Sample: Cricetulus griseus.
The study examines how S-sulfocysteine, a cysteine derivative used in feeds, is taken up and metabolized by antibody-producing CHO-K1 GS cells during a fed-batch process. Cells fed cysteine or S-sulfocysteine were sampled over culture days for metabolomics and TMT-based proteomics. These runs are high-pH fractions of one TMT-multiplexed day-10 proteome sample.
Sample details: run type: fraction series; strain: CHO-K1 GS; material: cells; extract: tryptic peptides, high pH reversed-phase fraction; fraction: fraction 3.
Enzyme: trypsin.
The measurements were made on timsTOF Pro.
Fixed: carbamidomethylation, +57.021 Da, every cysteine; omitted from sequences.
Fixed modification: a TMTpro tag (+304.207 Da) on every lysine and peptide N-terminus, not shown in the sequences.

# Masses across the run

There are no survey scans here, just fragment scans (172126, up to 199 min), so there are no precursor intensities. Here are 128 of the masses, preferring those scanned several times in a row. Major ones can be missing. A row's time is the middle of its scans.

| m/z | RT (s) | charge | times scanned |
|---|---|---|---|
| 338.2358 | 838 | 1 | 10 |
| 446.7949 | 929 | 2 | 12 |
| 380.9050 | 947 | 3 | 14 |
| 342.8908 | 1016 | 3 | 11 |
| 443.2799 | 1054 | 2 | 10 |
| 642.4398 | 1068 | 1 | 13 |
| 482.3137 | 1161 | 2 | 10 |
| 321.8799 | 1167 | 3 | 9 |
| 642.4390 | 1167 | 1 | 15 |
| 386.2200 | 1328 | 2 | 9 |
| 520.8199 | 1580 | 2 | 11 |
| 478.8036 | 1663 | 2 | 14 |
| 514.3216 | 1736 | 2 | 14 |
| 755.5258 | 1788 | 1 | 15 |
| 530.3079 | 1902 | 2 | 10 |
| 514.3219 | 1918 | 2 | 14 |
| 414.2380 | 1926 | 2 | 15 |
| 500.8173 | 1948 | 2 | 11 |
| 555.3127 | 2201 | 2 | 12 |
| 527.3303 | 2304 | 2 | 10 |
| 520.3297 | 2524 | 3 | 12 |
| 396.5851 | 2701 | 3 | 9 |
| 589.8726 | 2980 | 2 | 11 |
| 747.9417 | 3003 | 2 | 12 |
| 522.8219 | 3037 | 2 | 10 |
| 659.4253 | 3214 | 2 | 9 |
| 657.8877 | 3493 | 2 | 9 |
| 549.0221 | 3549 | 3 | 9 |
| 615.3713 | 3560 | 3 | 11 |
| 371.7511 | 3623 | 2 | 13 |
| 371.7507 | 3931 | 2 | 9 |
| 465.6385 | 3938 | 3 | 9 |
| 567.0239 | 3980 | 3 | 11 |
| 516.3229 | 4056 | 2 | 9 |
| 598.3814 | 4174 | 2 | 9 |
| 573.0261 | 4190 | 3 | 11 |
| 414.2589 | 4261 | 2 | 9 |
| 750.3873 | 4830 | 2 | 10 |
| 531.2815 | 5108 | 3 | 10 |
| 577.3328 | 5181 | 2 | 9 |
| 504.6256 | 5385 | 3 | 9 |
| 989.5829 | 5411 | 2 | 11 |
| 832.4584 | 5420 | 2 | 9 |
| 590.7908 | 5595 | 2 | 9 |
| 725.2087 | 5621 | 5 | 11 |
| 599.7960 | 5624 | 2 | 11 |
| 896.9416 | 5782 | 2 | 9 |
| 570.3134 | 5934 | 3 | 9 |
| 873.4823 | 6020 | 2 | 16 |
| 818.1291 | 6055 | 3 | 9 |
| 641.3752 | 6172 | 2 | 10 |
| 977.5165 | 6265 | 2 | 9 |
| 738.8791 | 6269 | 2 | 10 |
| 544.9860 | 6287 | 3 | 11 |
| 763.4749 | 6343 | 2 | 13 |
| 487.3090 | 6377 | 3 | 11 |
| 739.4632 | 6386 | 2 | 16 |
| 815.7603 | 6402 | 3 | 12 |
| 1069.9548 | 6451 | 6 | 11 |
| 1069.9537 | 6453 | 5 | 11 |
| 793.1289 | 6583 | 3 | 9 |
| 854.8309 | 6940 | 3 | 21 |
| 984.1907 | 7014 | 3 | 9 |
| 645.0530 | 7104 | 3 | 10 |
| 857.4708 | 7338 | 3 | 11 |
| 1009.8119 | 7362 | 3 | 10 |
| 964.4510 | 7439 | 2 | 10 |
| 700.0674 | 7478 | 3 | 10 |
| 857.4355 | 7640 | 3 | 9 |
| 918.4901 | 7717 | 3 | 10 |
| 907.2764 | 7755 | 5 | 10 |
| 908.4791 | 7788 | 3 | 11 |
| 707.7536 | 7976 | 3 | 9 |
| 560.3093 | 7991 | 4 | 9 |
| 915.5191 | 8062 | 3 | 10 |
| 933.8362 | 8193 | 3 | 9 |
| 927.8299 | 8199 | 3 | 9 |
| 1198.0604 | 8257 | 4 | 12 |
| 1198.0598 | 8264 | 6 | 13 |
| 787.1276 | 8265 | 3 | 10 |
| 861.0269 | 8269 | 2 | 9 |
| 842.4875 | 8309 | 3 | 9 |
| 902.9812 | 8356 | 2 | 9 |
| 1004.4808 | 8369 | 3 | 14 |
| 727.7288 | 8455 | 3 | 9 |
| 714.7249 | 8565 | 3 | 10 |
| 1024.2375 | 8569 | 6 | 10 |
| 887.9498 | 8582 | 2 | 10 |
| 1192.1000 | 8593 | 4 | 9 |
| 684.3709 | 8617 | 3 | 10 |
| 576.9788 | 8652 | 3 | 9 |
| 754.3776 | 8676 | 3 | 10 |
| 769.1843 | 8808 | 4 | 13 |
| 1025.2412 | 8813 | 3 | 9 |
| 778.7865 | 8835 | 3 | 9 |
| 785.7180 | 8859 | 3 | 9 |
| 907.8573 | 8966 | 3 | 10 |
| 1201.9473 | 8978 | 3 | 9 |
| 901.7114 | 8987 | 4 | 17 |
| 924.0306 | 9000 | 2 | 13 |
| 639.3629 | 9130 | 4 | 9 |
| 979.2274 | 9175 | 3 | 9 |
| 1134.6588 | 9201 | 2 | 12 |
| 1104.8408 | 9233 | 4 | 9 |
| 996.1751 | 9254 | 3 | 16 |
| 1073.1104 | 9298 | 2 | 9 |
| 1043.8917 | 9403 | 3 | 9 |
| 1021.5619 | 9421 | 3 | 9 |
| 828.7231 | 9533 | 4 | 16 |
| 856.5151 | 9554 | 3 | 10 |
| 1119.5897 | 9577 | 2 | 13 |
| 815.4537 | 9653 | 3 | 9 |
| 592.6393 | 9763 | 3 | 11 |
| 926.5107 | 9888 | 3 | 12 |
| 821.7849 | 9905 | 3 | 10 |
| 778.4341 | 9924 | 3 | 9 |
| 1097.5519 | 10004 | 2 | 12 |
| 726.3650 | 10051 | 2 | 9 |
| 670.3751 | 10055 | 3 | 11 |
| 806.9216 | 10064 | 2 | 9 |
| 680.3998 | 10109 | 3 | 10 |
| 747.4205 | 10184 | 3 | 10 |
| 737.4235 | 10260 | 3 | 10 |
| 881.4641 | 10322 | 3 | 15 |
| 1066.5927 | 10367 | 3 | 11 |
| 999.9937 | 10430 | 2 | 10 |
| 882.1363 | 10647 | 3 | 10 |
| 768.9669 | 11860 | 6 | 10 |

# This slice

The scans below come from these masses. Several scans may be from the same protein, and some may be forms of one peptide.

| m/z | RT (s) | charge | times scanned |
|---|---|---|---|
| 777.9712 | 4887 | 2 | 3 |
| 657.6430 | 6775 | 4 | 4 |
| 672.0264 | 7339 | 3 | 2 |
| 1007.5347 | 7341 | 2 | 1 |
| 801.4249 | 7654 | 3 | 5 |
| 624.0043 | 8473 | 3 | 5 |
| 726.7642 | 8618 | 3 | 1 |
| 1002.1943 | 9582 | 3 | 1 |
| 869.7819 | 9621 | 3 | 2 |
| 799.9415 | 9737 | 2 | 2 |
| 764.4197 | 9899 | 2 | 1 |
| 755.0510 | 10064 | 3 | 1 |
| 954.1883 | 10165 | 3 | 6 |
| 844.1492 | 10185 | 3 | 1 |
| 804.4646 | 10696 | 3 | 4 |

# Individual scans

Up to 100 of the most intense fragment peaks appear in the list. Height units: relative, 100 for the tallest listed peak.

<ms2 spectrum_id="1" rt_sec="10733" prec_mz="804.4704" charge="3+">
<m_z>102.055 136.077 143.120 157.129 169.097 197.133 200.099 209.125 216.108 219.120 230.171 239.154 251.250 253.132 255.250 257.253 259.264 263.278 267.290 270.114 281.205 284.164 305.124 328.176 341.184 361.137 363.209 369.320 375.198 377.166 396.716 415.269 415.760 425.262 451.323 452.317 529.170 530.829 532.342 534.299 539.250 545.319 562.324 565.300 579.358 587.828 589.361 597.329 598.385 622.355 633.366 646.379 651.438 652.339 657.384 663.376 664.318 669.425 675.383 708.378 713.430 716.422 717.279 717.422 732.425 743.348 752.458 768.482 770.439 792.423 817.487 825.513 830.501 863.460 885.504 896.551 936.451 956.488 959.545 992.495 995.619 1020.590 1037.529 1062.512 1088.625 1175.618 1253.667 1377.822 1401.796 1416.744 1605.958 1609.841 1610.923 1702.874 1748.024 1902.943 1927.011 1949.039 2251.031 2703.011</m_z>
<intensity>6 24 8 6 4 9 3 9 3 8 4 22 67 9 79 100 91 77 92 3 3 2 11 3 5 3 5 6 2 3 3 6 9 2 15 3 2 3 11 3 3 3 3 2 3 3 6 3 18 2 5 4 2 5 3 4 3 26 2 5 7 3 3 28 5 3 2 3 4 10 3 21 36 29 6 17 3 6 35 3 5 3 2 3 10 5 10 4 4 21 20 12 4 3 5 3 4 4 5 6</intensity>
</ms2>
Peptide candidates:
1. VQGGALEESQLVAGVAFK (0.90)
Ions assigned: 830.50 -> b6, 959.55 -> b7, 717.42 -> b5, 669.43 -> y3, 1416.74 -> b11, 825.51 -> y5, 598.39 -> y2, 896.55 -> y6, 451.32 -> y1, 532.34 -> b2, 102.06 -> E immonium, 589.36 -> b3, 995.62 -> y7, 1175.62 -> b9, 646.38 -> b4, 768.48 -> y4

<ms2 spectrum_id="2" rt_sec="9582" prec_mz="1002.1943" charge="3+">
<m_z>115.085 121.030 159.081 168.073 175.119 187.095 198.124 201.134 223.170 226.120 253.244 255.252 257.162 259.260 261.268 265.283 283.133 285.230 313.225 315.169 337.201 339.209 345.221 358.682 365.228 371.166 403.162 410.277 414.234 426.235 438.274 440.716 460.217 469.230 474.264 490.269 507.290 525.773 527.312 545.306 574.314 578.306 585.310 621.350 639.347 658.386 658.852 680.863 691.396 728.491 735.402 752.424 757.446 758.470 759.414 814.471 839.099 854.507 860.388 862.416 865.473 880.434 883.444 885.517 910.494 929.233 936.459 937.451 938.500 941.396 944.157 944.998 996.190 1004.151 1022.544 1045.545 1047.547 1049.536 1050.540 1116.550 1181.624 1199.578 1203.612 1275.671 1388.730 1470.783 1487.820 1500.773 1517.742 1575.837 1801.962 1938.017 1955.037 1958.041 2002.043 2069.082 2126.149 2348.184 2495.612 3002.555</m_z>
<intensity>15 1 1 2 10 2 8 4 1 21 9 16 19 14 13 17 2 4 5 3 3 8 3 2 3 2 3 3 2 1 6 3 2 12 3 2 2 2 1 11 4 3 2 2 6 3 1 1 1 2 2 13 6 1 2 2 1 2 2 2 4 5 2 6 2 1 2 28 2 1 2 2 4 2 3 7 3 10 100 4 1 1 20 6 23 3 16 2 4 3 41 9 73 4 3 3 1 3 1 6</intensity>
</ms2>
Peptide candidates:
1. GTDSSQGIPQLVSNISACQVIAEAVR (0.99)
Ions assigned: 1050.54 -> b8, 1955.04 -> y18, 1801.96 -> b15, 937.45 -> b7, 1388.73 -> b11, 226.12 -> internal PQ, 1203.61 -> y11, 257.16 -> y2-17, 1487.82 -> b12, 545.31 -> y5, 175.12 -> y1, 1938.02 -> y18-17, 198.12 -> internal PQ-28, 1045.55 -> y9, 639.35 -> internal PQLVSN, 1275.67 -> b10, 438.27 -> internal PQLV, 757.45 -> y7, 885.52 -> y8, 880.43 -> b6, 996.19 -> prec-18(3+), 865.47 -> y16(2+), 474.26 -> y4, 658.39 -> y6, 578.31 -> b3, 1022.54 -> a8, 345.22 -> y3, 1470.78 -> b12-17, 414.23 -> internal LVSN, 862.42 -> b6-18, 658.85 -> y12(2+)

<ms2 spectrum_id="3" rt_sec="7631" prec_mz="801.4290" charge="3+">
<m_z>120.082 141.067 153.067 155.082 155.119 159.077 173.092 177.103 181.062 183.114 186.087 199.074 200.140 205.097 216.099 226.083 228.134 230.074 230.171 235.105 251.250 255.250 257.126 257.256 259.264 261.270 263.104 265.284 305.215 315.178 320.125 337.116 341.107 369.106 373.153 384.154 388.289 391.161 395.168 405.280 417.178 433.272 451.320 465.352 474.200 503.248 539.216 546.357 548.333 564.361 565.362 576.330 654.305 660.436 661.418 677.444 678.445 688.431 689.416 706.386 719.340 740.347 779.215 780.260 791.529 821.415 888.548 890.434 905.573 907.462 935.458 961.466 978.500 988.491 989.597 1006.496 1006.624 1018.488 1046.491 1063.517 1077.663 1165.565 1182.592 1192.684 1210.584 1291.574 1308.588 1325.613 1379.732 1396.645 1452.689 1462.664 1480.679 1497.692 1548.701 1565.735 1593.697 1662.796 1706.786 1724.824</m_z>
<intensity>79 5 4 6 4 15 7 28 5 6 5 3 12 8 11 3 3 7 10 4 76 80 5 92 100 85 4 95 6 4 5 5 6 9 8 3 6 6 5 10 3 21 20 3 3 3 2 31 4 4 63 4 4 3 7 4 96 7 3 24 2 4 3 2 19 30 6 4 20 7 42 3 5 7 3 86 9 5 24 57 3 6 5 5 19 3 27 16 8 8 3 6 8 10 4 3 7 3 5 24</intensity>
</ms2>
Peptide candidates:
1. QLCDNAGFDATNILNK (0.99)
Ions assigned: 678.45 -> y3, 1006.50 -> b6, 120.08 -> F immonium, 565.36 -> y2, 1063.52 -> b7, 935.46 -> b5, 546.36 -> b2, 821.42 -> b4, 177.10 -> internal GF-28, 1308.59 -> b9-17, 706.39 -> b3, 1724.82 -> b13, 1046.49 -> b7-17, 433.27 -> b1, 451.32 -> y1, 905.57 -> y5, 791.53 -> y4, 1210.58 -> b8, 1325.61 -> b9, 200.14 -> internal NI-28, 216.10 -> internal TN, 1497.69 -> b11, 405.28 -> a1, 1006.62 -> y6, 1396.65 -> b10, 205.10 -> internal GF, 1480.68 -> b11-17, 907.46 -> a5, 661.42 -> y3-17, 988.49 -> b6-18, 173.09 -> internal AT, 305.22 -> intact tag, 391.16 -> internal AGFD, 888.55 -> y5-17, 155.08 -> internal AT-18, 186.09 -> internal NA, 1182.59 -> a8, 1192.68 -> y8, 978.50 -> a6, 320.13 -> internal GFD, 263.10 -> internal FD, 548.33 -> y2-17, 1077.66 -> y7, 989.60 -> y6-17, 660.44 -> y3-18, 228.13 -> internal NI

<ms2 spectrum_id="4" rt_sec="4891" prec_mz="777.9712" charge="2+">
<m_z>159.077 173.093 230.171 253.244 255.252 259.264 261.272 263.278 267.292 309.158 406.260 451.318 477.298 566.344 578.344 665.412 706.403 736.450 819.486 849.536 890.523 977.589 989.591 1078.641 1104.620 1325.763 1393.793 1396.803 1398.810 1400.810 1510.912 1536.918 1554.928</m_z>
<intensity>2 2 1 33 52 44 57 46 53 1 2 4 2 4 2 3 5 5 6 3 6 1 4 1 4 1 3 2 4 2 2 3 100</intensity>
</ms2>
Peptide candidates:
1. TATQLAVDK (0.90)
Ions assigned: 1554.93 -> prec, 890.52 -> b6, 819.49 -> b5, 706.40 -> b4, 736.45 -> y4, 1104.62 -> b8, 451.32 -> y1, 989.59 -> b7, 566.34 -> y2, 665.41 -> y3, 849.54 -> y5, 578.34 -> b3, 406.26 -> b1, 477.30 -> b2, 1078.64 -> y7, 977.59 -> y6

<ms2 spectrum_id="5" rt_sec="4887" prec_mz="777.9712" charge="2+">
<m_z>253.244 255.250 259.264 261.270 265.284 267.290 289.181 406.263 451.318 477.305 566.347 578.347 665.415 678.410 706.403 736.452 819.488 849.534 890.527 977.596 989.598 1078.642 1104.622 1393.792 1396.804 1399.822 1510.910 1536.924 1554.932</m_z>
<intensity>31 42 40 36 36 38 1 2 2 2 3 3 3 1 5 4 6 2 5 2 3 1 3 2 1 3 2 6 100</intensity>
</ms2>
The same precursor as scan 4 and at about the same time. Shared peaks include scan 4's b8, y1, y2, y3, y4, y5, y6 and y7.
Peptide candidates:
1. TATQLAVDK (0.90)
Ions assigned: 1554.93 -> prec, 819.49 -> b5, 706.40 -> b4, 890.53 -> b6, 736.45 -> y4, 566.35 -> y2, 1104.62 -> b8, 665.42 -> y3, 989.60 -> b7, 578.35 -> b3, 451.32 -> y1, 406.26 -> b1, 849.53 -> y5, 977.60 -> y6, 678.41 -> a4, 1078.64 -> y7

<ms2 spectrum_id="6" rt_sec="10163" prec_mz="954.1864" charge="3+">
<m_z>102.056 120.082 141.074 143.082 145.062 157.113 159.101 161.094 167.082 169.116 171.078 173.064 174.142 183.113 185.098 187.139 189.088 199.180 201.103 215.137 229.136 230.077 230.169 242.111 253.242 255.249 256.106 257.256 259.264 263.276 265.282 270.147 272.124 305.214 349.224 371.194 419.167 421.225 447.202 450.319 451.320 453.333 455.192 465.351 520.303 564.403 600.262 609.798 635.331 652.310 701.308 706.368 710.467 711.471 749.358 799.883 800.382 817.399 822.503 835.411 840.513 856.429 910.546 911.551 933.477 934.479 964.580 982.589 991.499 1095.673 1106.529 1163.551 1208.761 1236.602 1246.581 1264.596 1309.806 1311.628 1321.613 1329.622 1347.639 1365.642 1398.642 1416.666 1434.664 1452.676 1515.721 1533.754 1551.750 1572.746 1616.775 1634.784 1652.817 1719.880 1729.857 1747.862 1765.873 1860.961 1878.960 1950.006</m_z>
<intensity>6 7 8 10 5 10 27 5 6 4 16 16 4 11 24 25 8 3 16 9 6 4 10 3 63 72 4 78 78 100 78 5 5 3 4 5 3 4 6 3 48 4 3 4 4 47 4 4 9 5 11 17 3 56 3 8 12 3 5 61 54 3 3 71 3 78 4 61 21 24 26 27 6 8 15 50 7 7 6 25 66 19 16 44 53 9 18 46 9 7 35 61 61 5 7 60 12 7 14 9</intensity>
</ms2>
Peptide candidates:
1. SQDAEVGDGTTSVTLLAAEFLK (0.99)
Ions assigned: 934.48 -> b6, 911.55 -> y5, 1347.64 -> b11-18, 1634.78 -> b14-18, 982.59 -> y6, 835.41 -> b5, 1747.86 -> b15-18, 711.47 -> y3, 840.51 -> y4, 1434.66 -> b12-18, 1264.60 -> b10, 451.32 -> y1, 564.40 -> y2, 1163.55 -> b9, 1106.53 -> b8, 1095.67 -> y7, 991.50 -> b7, 1365.64 -> b11, 706.37 -> b4, 171.08 -> internal TS-18, 1246.58 -> b10-18, 1878.96 -> b16, 1765.87 -> b15, 143.08 -> internal AA, 1551.75 -> b13, 1452.68 -> b12, 215.14 -> internal TL, 1950.01 -> b17, 635.33 -> b3, 1236.60 -> a10, 189.09 -> internal TS, 120.08 -> F immonium, 1309.81 -> y9, 1860.96 -> b16-18, 102.06 -> E immonium, 1208.76 -> y8, 822.50 -> y4-18, 272.12 -> internal VGD, 230.08 -> internal GDG, 964.58 -> y6-18, 520.30 -> b2, 305.21 -> intact tag, 817.40 -> b5-18

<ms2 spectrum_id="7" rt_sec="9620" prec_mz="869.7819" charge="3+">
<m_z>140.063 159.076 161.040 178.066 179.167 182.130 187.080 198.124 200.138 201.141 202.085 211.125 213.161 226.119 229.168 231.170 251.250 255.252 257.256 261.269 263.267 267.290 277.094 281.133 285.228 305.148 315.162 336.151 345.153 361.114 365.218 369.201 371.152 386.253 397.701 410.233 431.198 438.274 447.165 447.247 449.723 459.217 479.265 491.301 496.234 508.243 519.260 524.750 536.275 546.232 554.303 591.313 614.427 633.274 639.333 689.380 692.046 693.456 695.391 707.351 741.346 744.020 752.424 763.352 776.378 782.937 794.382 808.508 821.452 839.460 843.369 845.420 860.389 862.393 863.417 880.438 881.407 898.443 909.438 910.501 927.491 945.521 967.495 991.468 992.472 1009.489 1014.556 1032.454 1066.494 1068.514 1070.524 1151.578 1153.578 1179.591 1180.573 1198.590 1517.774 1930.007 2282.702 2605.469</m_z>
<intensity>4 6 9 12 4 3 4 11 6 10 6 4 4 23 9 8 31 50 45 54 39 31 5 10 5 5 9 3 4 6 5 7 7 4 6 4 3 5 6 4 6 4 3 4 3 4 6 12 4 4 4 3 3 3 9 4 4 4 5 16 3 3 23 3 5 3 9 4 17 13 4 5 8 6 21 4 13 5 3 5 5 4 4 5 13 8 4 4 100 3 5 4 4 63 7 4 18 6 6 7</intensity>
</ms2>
Peptide candidates:
1. EGTDSSQGIPQLVSNISACQVI (0.90)
Ions assigned: 1066.49 -> b8, 1179.59 -> b9, 863.42 -> b6-18, 1517.77 -> b12, 707.35 -> b4, 881.41 -> b6, 794.38 -> b5, 1009.49 -> b7, 231.17 -> y2, 519.26 -> y4, 447.17 -> internal SACQ, 776.38 -> b5-18, 1151.58 -> a9, 213.16 -> y2-18

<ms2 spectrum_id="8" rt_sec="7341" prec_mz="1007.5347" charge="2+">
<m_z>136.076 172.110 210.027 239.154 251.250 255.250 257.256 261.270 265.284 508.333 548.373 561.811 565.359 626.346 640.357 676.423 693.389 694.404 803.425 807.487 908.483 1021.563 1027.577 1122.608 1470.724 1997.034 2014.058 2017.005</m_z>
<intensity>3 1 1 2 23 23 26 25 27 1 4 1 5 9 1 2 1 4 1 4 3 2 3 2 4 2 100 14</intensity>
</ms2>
Peptide candidates:
1. TFSYAGFEMQPK (0.90)
Ions assigned: 2014.06 -> prec, 548.37 -> y2, 807.49 -> y4, 136.08 -> Y immonium, 1122.61 -> y7-18, 676.42 -> y3, 561.81 -> y7-18(2+), 640.36 -> b3, 803.43 -> b4

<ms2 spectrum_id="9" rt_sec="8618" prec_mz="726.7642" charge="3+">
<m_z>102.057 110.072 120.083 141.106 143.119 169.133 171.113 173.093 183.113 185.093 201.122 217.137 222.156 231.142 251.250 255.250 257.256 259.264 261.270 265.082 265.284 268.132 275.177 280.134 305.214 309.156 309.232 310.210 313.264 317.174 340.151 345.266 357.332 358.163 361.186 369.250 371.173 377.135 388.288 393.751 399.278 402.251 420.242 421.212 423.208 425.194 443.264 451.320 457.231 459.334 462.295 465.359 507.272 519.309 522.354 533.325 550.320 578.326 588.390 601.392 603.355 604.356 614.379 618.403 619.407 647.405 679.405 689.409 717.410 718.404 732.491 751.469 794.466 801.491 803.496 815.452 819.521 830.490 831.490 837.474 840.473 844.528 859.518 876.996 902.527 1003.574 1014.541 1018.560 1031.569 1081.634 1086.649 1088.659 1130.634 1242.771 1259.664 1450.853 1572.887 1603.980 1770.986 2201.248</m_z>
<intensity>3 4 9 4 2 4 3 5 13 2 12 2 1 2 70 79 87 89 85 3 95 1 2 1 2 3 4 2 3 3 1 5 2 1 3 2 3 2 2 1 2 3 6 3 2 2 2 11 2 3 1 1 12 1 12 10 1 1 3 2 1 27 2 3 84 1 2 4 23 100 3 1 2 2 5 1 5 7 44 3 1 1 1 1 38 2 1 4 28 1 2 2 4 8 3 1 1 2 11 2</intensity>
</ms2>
Peptide candidates:
1. SDPLLVSQDLLEIK (0.50)
Ions assigned: 717.41 -> b4, 507.27 -> b2, 451.32 -> y1, 830.49 -> b5, 689.41 -> a4, 1259.66 -> b9, 305.21 -> intact tag

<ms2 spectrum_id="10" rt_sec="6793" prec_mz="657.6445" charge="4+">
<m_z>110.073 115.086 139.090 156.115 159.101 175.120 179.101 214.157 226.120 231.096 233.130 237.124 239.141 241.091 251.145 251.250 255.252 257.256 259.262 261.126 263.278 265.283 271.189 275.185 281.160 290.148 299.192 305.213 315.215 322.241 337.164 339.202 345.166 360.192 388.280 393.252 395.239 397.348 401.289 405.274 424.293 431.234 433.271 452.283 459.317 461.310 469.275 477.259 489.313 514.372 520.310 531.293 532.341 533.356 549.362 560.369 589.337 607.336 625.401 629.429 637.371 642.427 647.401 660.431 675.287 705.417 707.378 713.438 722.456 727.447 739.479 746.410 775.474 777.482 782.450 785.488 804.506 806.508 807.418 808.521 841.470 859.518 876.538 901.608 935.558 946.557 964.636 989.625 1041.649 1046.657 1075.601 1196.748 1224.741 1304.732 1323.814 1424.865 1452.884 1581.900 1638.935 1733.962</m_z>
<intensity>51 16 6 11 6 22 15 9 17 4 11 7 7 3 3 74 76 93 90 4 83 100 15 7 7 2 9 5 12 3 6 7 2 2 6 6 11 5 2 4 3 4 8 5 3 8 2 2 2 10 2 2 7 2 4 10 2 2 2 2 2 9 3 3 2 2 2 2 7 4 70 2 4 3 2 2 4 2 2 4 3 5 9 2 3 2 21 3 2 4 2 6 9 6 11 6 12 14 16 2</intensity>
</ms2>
Peptide candidates:
1. QVKPYVEEGLHPQIIIR (0.99)
Ions assigned: 739.48 -> y6, 110.07 -> H immonium, 175.12 -> y1, 964.64 -> b3, 1638.94 -> b9, 1581.90 -> b8, 1452.88 -> b7, 1323.81 -> b6, 514.37 -> y4, 1224.74 -> b5, 642.43 -> y5, 876.54 -> y7, 433.27 -> b1, 722.46 -> y6-17, 339.20 -> internal PQI, 532.34 -> b2, 1304.73 -> y11, 452.28 -> internal PQII, 859.52 -> y7-17, 305.21 -> intact tag, 405.27 -> a1, 1046.66 -> y9, 989.63 -> y8, 625.40 -> y5-17, 360.19 -> internal PYV, 629.43 -> internal VKP, 782.45 -> b8-18(2+), 401.29 -> y3

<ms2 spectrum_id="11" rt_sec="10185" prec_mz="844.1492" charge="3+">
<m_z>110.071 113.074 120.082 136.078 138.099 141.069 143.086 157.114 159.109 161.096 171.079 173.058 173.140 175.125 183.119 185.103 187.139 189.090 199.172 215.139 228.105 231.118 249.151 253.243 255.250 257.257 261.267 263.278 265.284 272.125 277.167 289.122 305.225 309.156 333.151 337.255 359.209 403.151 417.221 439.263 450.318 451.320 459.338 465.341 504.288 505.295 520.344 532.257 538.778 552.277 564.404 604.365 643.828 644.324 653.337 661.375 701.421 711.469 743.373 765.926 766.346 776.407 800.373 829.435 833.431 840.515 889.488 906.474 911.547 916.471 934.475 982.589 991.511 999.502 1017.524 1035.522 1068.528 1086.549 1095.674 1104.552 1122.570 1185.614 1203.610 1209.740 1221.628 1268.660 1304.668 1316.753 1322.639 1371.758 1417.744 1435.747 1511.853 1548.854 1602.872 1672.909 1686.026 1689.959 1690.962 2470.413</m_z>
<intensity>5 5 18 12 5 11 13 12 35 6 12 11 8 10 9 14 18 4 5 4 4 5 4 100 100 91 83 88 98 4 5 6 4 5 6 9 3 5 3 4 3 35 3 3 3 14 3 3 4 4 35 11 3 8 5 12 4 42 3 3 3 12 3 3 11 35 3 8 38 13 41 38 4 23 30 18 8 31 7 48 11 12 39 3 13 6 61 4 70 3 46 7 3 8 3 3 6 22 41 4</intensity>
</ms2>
Against scan 6, this peptide measures about 330.11 Da lighter. Recurring here: that scan's y1, y2, y3, y4, y5, y6 and y7. Shifted by that mass: that scan's b5 to 505.30 (b2 here), b6 to 604.37 (b3 here), b7 to 661.38 (b4 here), b8 to 776.41 (b5 here), b9 to 833.43 (b6 here).
Peptide candidates:
1. AEVGDGTTSVTLLAAEFLK (0.99)
Ions assigned: 1304.67 -> b11-18, 1104.55 -> b9-18, 1417.74 -> b12-18, 711.47 -> y3, 934.48 -> b7, 1203.61 -> b10-18, 982.59 -> y6, 911.55 -> y5, 451.32 -> y1, 840.52 -> y4, 564.40 -> y2, 1017.52 -> b8-18, 120.08 -> F immonium, 1035.52 -> b8, 505.30 -> b2, 916.47 -> b7-18, 1221.63 -> b10, 776.41 -> b5, 661.38 -> b4, 833.43 -> b6, 604.37 -> b3, 1122.57 -> b9, 1548.85 -> b13, 1435.75 -> b12, 1095.67 -> y7, 272.13 -> internal VGD, 1672.91 -> b15-18

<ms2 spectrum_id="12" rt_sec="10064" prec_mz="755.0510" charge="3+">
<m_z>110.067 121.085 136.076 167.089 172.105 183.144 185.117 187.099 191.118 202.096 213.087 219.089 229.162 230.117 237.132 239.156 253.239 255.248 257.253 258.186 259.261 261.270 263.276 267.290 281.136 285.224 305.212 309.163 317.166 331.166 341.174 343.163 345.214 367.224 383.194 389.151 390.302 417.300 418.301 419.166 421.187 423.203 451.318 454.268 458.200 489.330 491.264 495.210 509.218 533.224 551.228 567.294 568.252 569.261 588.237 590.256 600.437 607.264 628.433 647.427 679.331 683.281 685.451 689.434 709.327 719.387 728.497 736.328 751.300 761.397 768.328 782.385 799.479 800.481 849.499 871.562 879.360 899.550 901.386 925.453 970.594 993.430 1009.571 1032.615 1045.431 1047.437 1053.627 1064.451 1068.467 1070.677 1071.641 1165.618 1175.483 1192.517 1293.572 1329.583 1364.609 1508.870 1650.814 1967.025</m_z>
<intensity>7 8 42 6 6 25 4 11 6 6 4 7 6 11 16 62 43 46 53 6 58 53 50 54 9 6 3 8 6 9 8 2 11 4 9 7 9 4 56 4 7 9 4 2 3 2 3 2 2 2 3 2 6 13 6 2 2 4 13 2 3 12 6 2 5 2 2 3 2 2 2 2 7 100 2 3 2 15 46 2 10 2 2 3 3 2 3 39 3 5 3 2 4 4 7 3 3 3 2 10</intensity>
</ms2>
Peptide candidates:
1. LPIGDVATQYFADRDMF (0.99)
Ions assigned: 800.48 -> b5, 418.30 -> b1, 901.39 -> y7, 136.08 -> Y immonium, 1064.45 -> y8, 899.55 -> b6, 628.43 -> b3, 683.28 -> y5, 1967.03 -> b15, 970.59 -> b7, 383.19 -> internal PIGD, 390.30 -> a1, 1293.57 -> y10, 568.25 -> y4, 685.45 -> b4, 588.24 -> y9-17(2+), 1192.52 -> y9, 1175.48 -> y9-17, 458.20 -> internal ADRD, 305.21 -> intact tag, 551.23 -> y4-17, 1071.64 -> b8, 1053.63 -> b8-18, 1364.61 -> y11, 871.56 -> a6, 600.44 -> a3, 343.16 -> internal GDVA, 1047.44 -> y8-17

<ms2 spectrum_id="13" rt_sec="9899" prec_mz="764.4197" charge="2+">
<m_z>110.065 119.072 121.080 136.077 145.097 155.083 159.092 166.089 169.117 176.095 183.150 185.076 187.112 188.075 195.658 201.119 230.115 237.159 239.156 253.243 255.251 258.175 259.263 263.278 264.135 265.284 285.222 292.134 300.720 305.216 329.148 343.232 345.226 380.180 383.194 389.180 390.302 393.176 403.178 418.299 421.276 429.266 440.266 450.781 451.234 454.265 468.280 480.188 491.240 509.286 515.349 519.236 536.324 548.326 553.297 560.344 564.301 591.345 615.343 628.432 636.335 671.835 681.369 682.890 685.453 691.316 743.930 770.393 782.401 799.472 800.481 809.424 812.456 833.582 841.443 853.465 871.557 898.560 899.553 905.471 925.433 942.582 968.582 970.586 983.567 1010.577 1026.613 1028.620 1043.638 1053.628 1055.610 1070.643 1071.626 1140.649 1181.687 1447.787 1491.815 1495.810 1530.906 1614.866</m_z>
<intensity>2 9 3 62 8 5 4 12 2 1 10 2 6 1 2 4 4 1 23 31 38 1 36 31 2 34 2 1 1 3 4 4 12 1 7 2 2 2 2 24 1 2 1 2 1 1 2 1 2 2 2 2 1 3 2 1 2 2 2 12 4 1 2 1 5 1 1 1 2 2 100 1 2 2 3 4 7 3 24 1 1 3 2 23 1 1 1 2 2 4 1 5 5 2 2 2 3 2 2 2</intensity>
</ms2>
Against scan 12, the neutral mass is about 735.31 Da lighter. Recurring here: that scan's b1, b3, b4, b5, b6, b7 and b8. Shifted by that mass: scan 12's y8 to 329.15 (y2 here).
Peptide candidates:
1. LPIGDVATQYF (0.99)
Ions assigned: 800.48 -> b5, 136.08 -> Y immonium, 418.30 -> b1, 899.55 -> b6, 970.59 -> b7, 628.43 -> b3, 383.19 -> internal PIGD, 871.56 -> a6, 1071.63 -> b8, 685.45 -> b4, 1053.63 -> b8-18, 230.12 -> internal TQ, 329.15 -> y2, 305.22 -> intact tag, 553.30 -> internal PIGDVA, 515.35 -> b2, 390.30 -> a1, 393.18 -> internal TQY, 1043.64 -> a8, 1181.69 -> b9-18

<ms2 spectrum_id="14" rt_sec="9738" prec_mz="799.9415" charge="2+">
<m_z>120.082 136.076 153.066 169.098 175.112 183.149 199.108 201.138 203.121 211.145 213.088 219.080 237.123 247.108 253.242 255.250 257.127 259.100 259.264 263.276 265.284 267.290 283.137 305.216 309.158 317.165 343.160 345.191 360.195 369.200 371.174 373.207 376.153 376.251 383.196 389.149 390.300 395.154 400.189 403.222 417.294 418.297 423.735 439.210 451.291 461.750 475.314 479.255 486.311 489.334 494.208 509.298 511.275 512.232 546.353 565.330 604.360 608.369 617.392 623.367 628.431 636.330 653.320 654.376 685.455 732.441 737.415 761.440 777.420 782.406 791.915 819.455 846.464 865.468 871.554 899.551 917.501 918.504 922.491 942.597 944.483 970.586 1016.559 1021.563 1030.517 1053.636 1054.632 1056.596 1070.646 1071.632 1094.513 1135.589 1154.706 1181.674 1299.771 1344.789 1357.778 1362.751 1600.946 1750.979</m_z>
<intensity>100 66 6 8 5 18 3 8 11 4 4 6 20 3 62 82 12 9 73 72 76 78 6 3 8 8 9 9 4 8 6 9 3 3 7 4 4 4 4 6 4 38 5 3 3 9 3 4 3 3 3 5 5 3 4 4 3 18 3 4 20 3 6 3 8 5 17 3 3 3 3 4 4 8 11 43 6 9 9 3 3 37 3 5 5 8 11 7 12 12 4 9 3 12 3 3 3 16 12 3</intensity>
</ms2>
Against scan 13, the neutral mass is about 71.04 Da heavier. The peaks in common include that scan's b1, b3, b4, b6, b7 and b8. Shifted by that mass: that scan's y2 to 400.19 (y3 here).
Peptide candidates:
1. LPIGDVATQYFA (0.99)
Ions assigned: 120.08 -> F immonium, 136.08 -> Y immonium, 899.55 -> b6, 418.30 -> b1, 970.59 -> b7, 628.43 -> b3, 237.12 -> y2, 1362.75 -> b10, 1181.67 -> b9-18, 1071.63 -> b8, 871.55 -> a6, 343.16 -> internal GDVA, 685.46 -> b4, 400.19 -> y3, 390.30 -> a1, 305.22 -> intact tag, 942.60 -> a7

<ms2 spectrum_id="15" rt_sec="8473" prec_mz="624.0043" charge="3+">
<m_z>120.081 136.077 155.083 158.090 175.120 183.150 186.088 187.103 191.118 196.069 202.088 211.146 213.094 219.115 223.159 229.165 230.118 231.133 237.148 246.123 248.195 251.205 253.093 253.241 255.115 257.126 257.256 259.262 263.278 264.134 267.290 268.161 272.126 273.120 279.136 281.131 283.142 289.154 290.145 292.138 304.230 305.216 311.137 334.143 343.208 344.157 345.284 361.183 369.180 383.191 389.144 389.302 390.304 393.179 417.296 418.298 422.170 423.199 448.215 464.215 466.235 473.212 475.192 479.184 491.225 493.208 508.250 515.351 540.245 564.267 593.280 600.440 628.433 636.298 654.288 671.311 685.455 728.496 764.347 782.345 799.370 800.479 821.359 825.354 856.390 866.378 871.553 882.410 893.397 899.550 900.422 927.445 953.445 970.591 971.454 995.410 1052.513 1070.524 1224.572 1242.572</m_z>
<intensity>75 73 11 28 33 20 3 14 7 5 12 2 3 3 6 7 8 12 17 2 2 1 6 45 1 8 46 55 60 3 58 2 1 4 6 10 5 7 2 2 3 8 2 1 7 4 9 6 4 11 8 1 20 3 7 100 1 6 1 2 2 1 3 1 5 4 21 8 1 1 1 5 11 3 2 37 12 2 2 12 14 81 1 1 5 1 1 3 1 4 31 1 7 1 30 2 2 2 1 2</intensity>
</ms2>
Relative to scan 14, this peptide measures about 271.12 Da heavier. Recurring here: scan 14's b1, b3, b4, b6 and b7. Shifted by that mass: scan 14's y2 to 508.25 (y4 here), y3 to 671.31 (y5 here).
Peptide candidates:
1. LPIGDVATQYFADR (0.99)
Ions assigned: 418.30 -> b1, 800.48 -> b5, 120.08 -> F immonium, 136.08 -> Y immonium, 671.31 -> y5, 175.12 -> y1, 900.42 -> y7, 971.45 -> y8, 158.09 -> y1-17, 508.25 -> y4, 390.30 -> a1, 799.37 -> y6, 685.46 -> b4, 782.35 -> y6-17, 383.19 -> internal PIGD, 628.43 -> b3, 515.35 -> b2, 305.22 -> intact tag, 953.45 -> y8-18, 361.18 -> y3, 600.44 -> a3, 491.23 -> y4-17, 283.14 -> internal YF-28, 899.55 -> b6, 273.12 -> y2-17, 344.16 -> y3-17, 882.41 -> y7-18, 393.18 -> internal TQY, 654.29 -> y5-17, 1242.57 -> y11, 1070.52 -> y9, 1052.51 -> y9-18, 464.22 -> internal ATQY, 290.15 -> y2, 311.14 -> internal YF, 593.28 -> y10(2+), 970.59 -> b7, 1224.57 -> y11-18, 871.55 -> a6, 540.25 -> internal TQYF, 272.13 -> internal GDV

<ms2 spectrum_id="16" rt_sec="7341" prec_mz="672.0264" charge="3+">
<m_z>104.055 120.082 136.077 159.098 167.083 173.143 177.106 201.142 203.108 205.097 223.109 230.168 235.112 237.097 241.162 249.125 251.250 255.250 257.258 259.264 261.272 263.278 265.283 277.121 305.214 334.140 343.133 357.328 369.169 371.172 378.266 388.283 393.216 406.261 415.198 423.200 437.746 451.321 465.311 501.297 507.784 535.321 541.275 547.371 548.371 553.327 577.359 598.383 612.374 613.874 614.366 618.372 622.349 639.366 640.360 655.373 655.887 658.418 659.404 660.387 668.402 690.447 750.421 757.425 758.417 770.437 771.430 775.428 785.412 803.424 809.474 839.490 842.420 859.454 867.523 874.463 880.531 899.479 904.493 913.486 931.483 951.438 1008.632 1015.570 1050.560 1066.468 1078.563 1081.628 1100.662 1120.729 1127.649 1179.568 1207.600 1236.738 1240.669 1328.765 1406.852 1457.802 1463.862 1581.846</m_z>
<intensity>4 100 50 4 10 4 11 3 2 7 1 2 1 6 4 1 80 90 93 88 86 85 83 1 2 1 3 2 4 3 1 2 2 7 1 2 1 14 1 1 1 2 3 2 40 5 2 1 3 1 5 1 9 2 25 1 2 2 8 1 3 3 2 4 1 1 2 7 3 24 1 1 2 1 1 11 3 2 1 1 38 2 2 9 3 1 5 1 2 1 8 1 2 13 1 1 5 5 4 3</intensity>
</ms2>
The same neutral mass as scan 8, at another charge and at about the same time. The peaks in common include that scan's b3, b4 and y2.
Peptide candidates:
1. TFSYAGFEMQPK (0.99)
Ions assigned: 120.08 -> F immonium, 136.08 -> Y immonium, 548.37 -> y2, 931.48 -> b6, 640.36 -> b3, 803.42 -> b4, 451.32 -> y1, 874.46 -> b5, 622.35 -> b3-18, 659.40 -> y3-17, 775.43 -> a4, 406.26 -> b1, 553.33 -> b2, 1078.56 -> b7, 104.06 -> M immonium, 612.37 -> a3, 785.41 -> b4-18, 1050.56 -> a7, 305.21 -> intact tag, 535.32 -> b2-18, 1207.60 -> b8, 658.42 -> y3-18, 378.27 -> a1, 334.14 -> internal GFE

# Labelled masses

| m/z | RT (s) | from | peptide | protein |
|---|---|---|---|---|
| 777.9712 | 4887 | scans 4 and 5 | TATQLAVDK | Cct7 |
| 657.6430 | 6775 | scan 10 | QVKPYVEEGLHPQIIIR | Cct7 |
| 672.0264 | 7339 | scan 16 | TFSYAGFEMQPK | Cct7 |
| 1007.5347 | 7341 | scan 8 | TFSYAGFEMQPK | Cct7 |
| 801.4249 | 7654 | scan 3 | QLCDNAGFDATNILNK | Cct7 |
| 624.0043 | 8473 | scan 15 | LPIGDVATQYFADR | Cct7 |
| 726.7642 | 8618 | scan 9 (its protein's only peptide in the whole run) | SDPLLVSQDLLEIK (uncertain) | Protocadherin gamma-A4 isoform X2 (A0A9J7FCJ9), if the peptide is right (rests on one peptide) |
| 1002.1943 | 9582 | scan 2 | GTDSSQGIPQLVSNISACQVIAEAVR | Cct7 |
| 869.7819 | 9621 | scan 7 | EGTDSSQGIPQLVSNISACQVI | Cct7 |
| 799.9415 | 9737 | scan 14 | LPIGDVATQYFA | Cct7 |
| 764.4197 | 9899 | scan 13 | LPIGDVATQYF | Cct7 |
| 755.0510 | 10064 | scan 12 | LPIGDVATQYFADRDMF | Cct7 |
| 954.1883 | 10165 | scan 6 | SQDAEVGDGTTSVTLLAAEFLK | Cct7 |
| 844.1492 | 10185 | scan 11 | AEVGDGTTSVTLLAAEFLK | Cct7 |
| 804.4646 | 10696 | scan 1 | VQGGALEESQLVAGVAFK | Cct7 |

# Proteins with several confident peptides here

- Scans 1, 2, 3, 4, 5, 6, 7, 8, 10, 11, 12, 13, 14, 15 and 16: 13 peptides of T-complex protein 1 subunit eta (Cct7, A0A8C2LPX1). These scans cover residues 11-37, 85-123, 127-135, 200-217, 219-230, 293-309 and 448-463 of its 543 residues.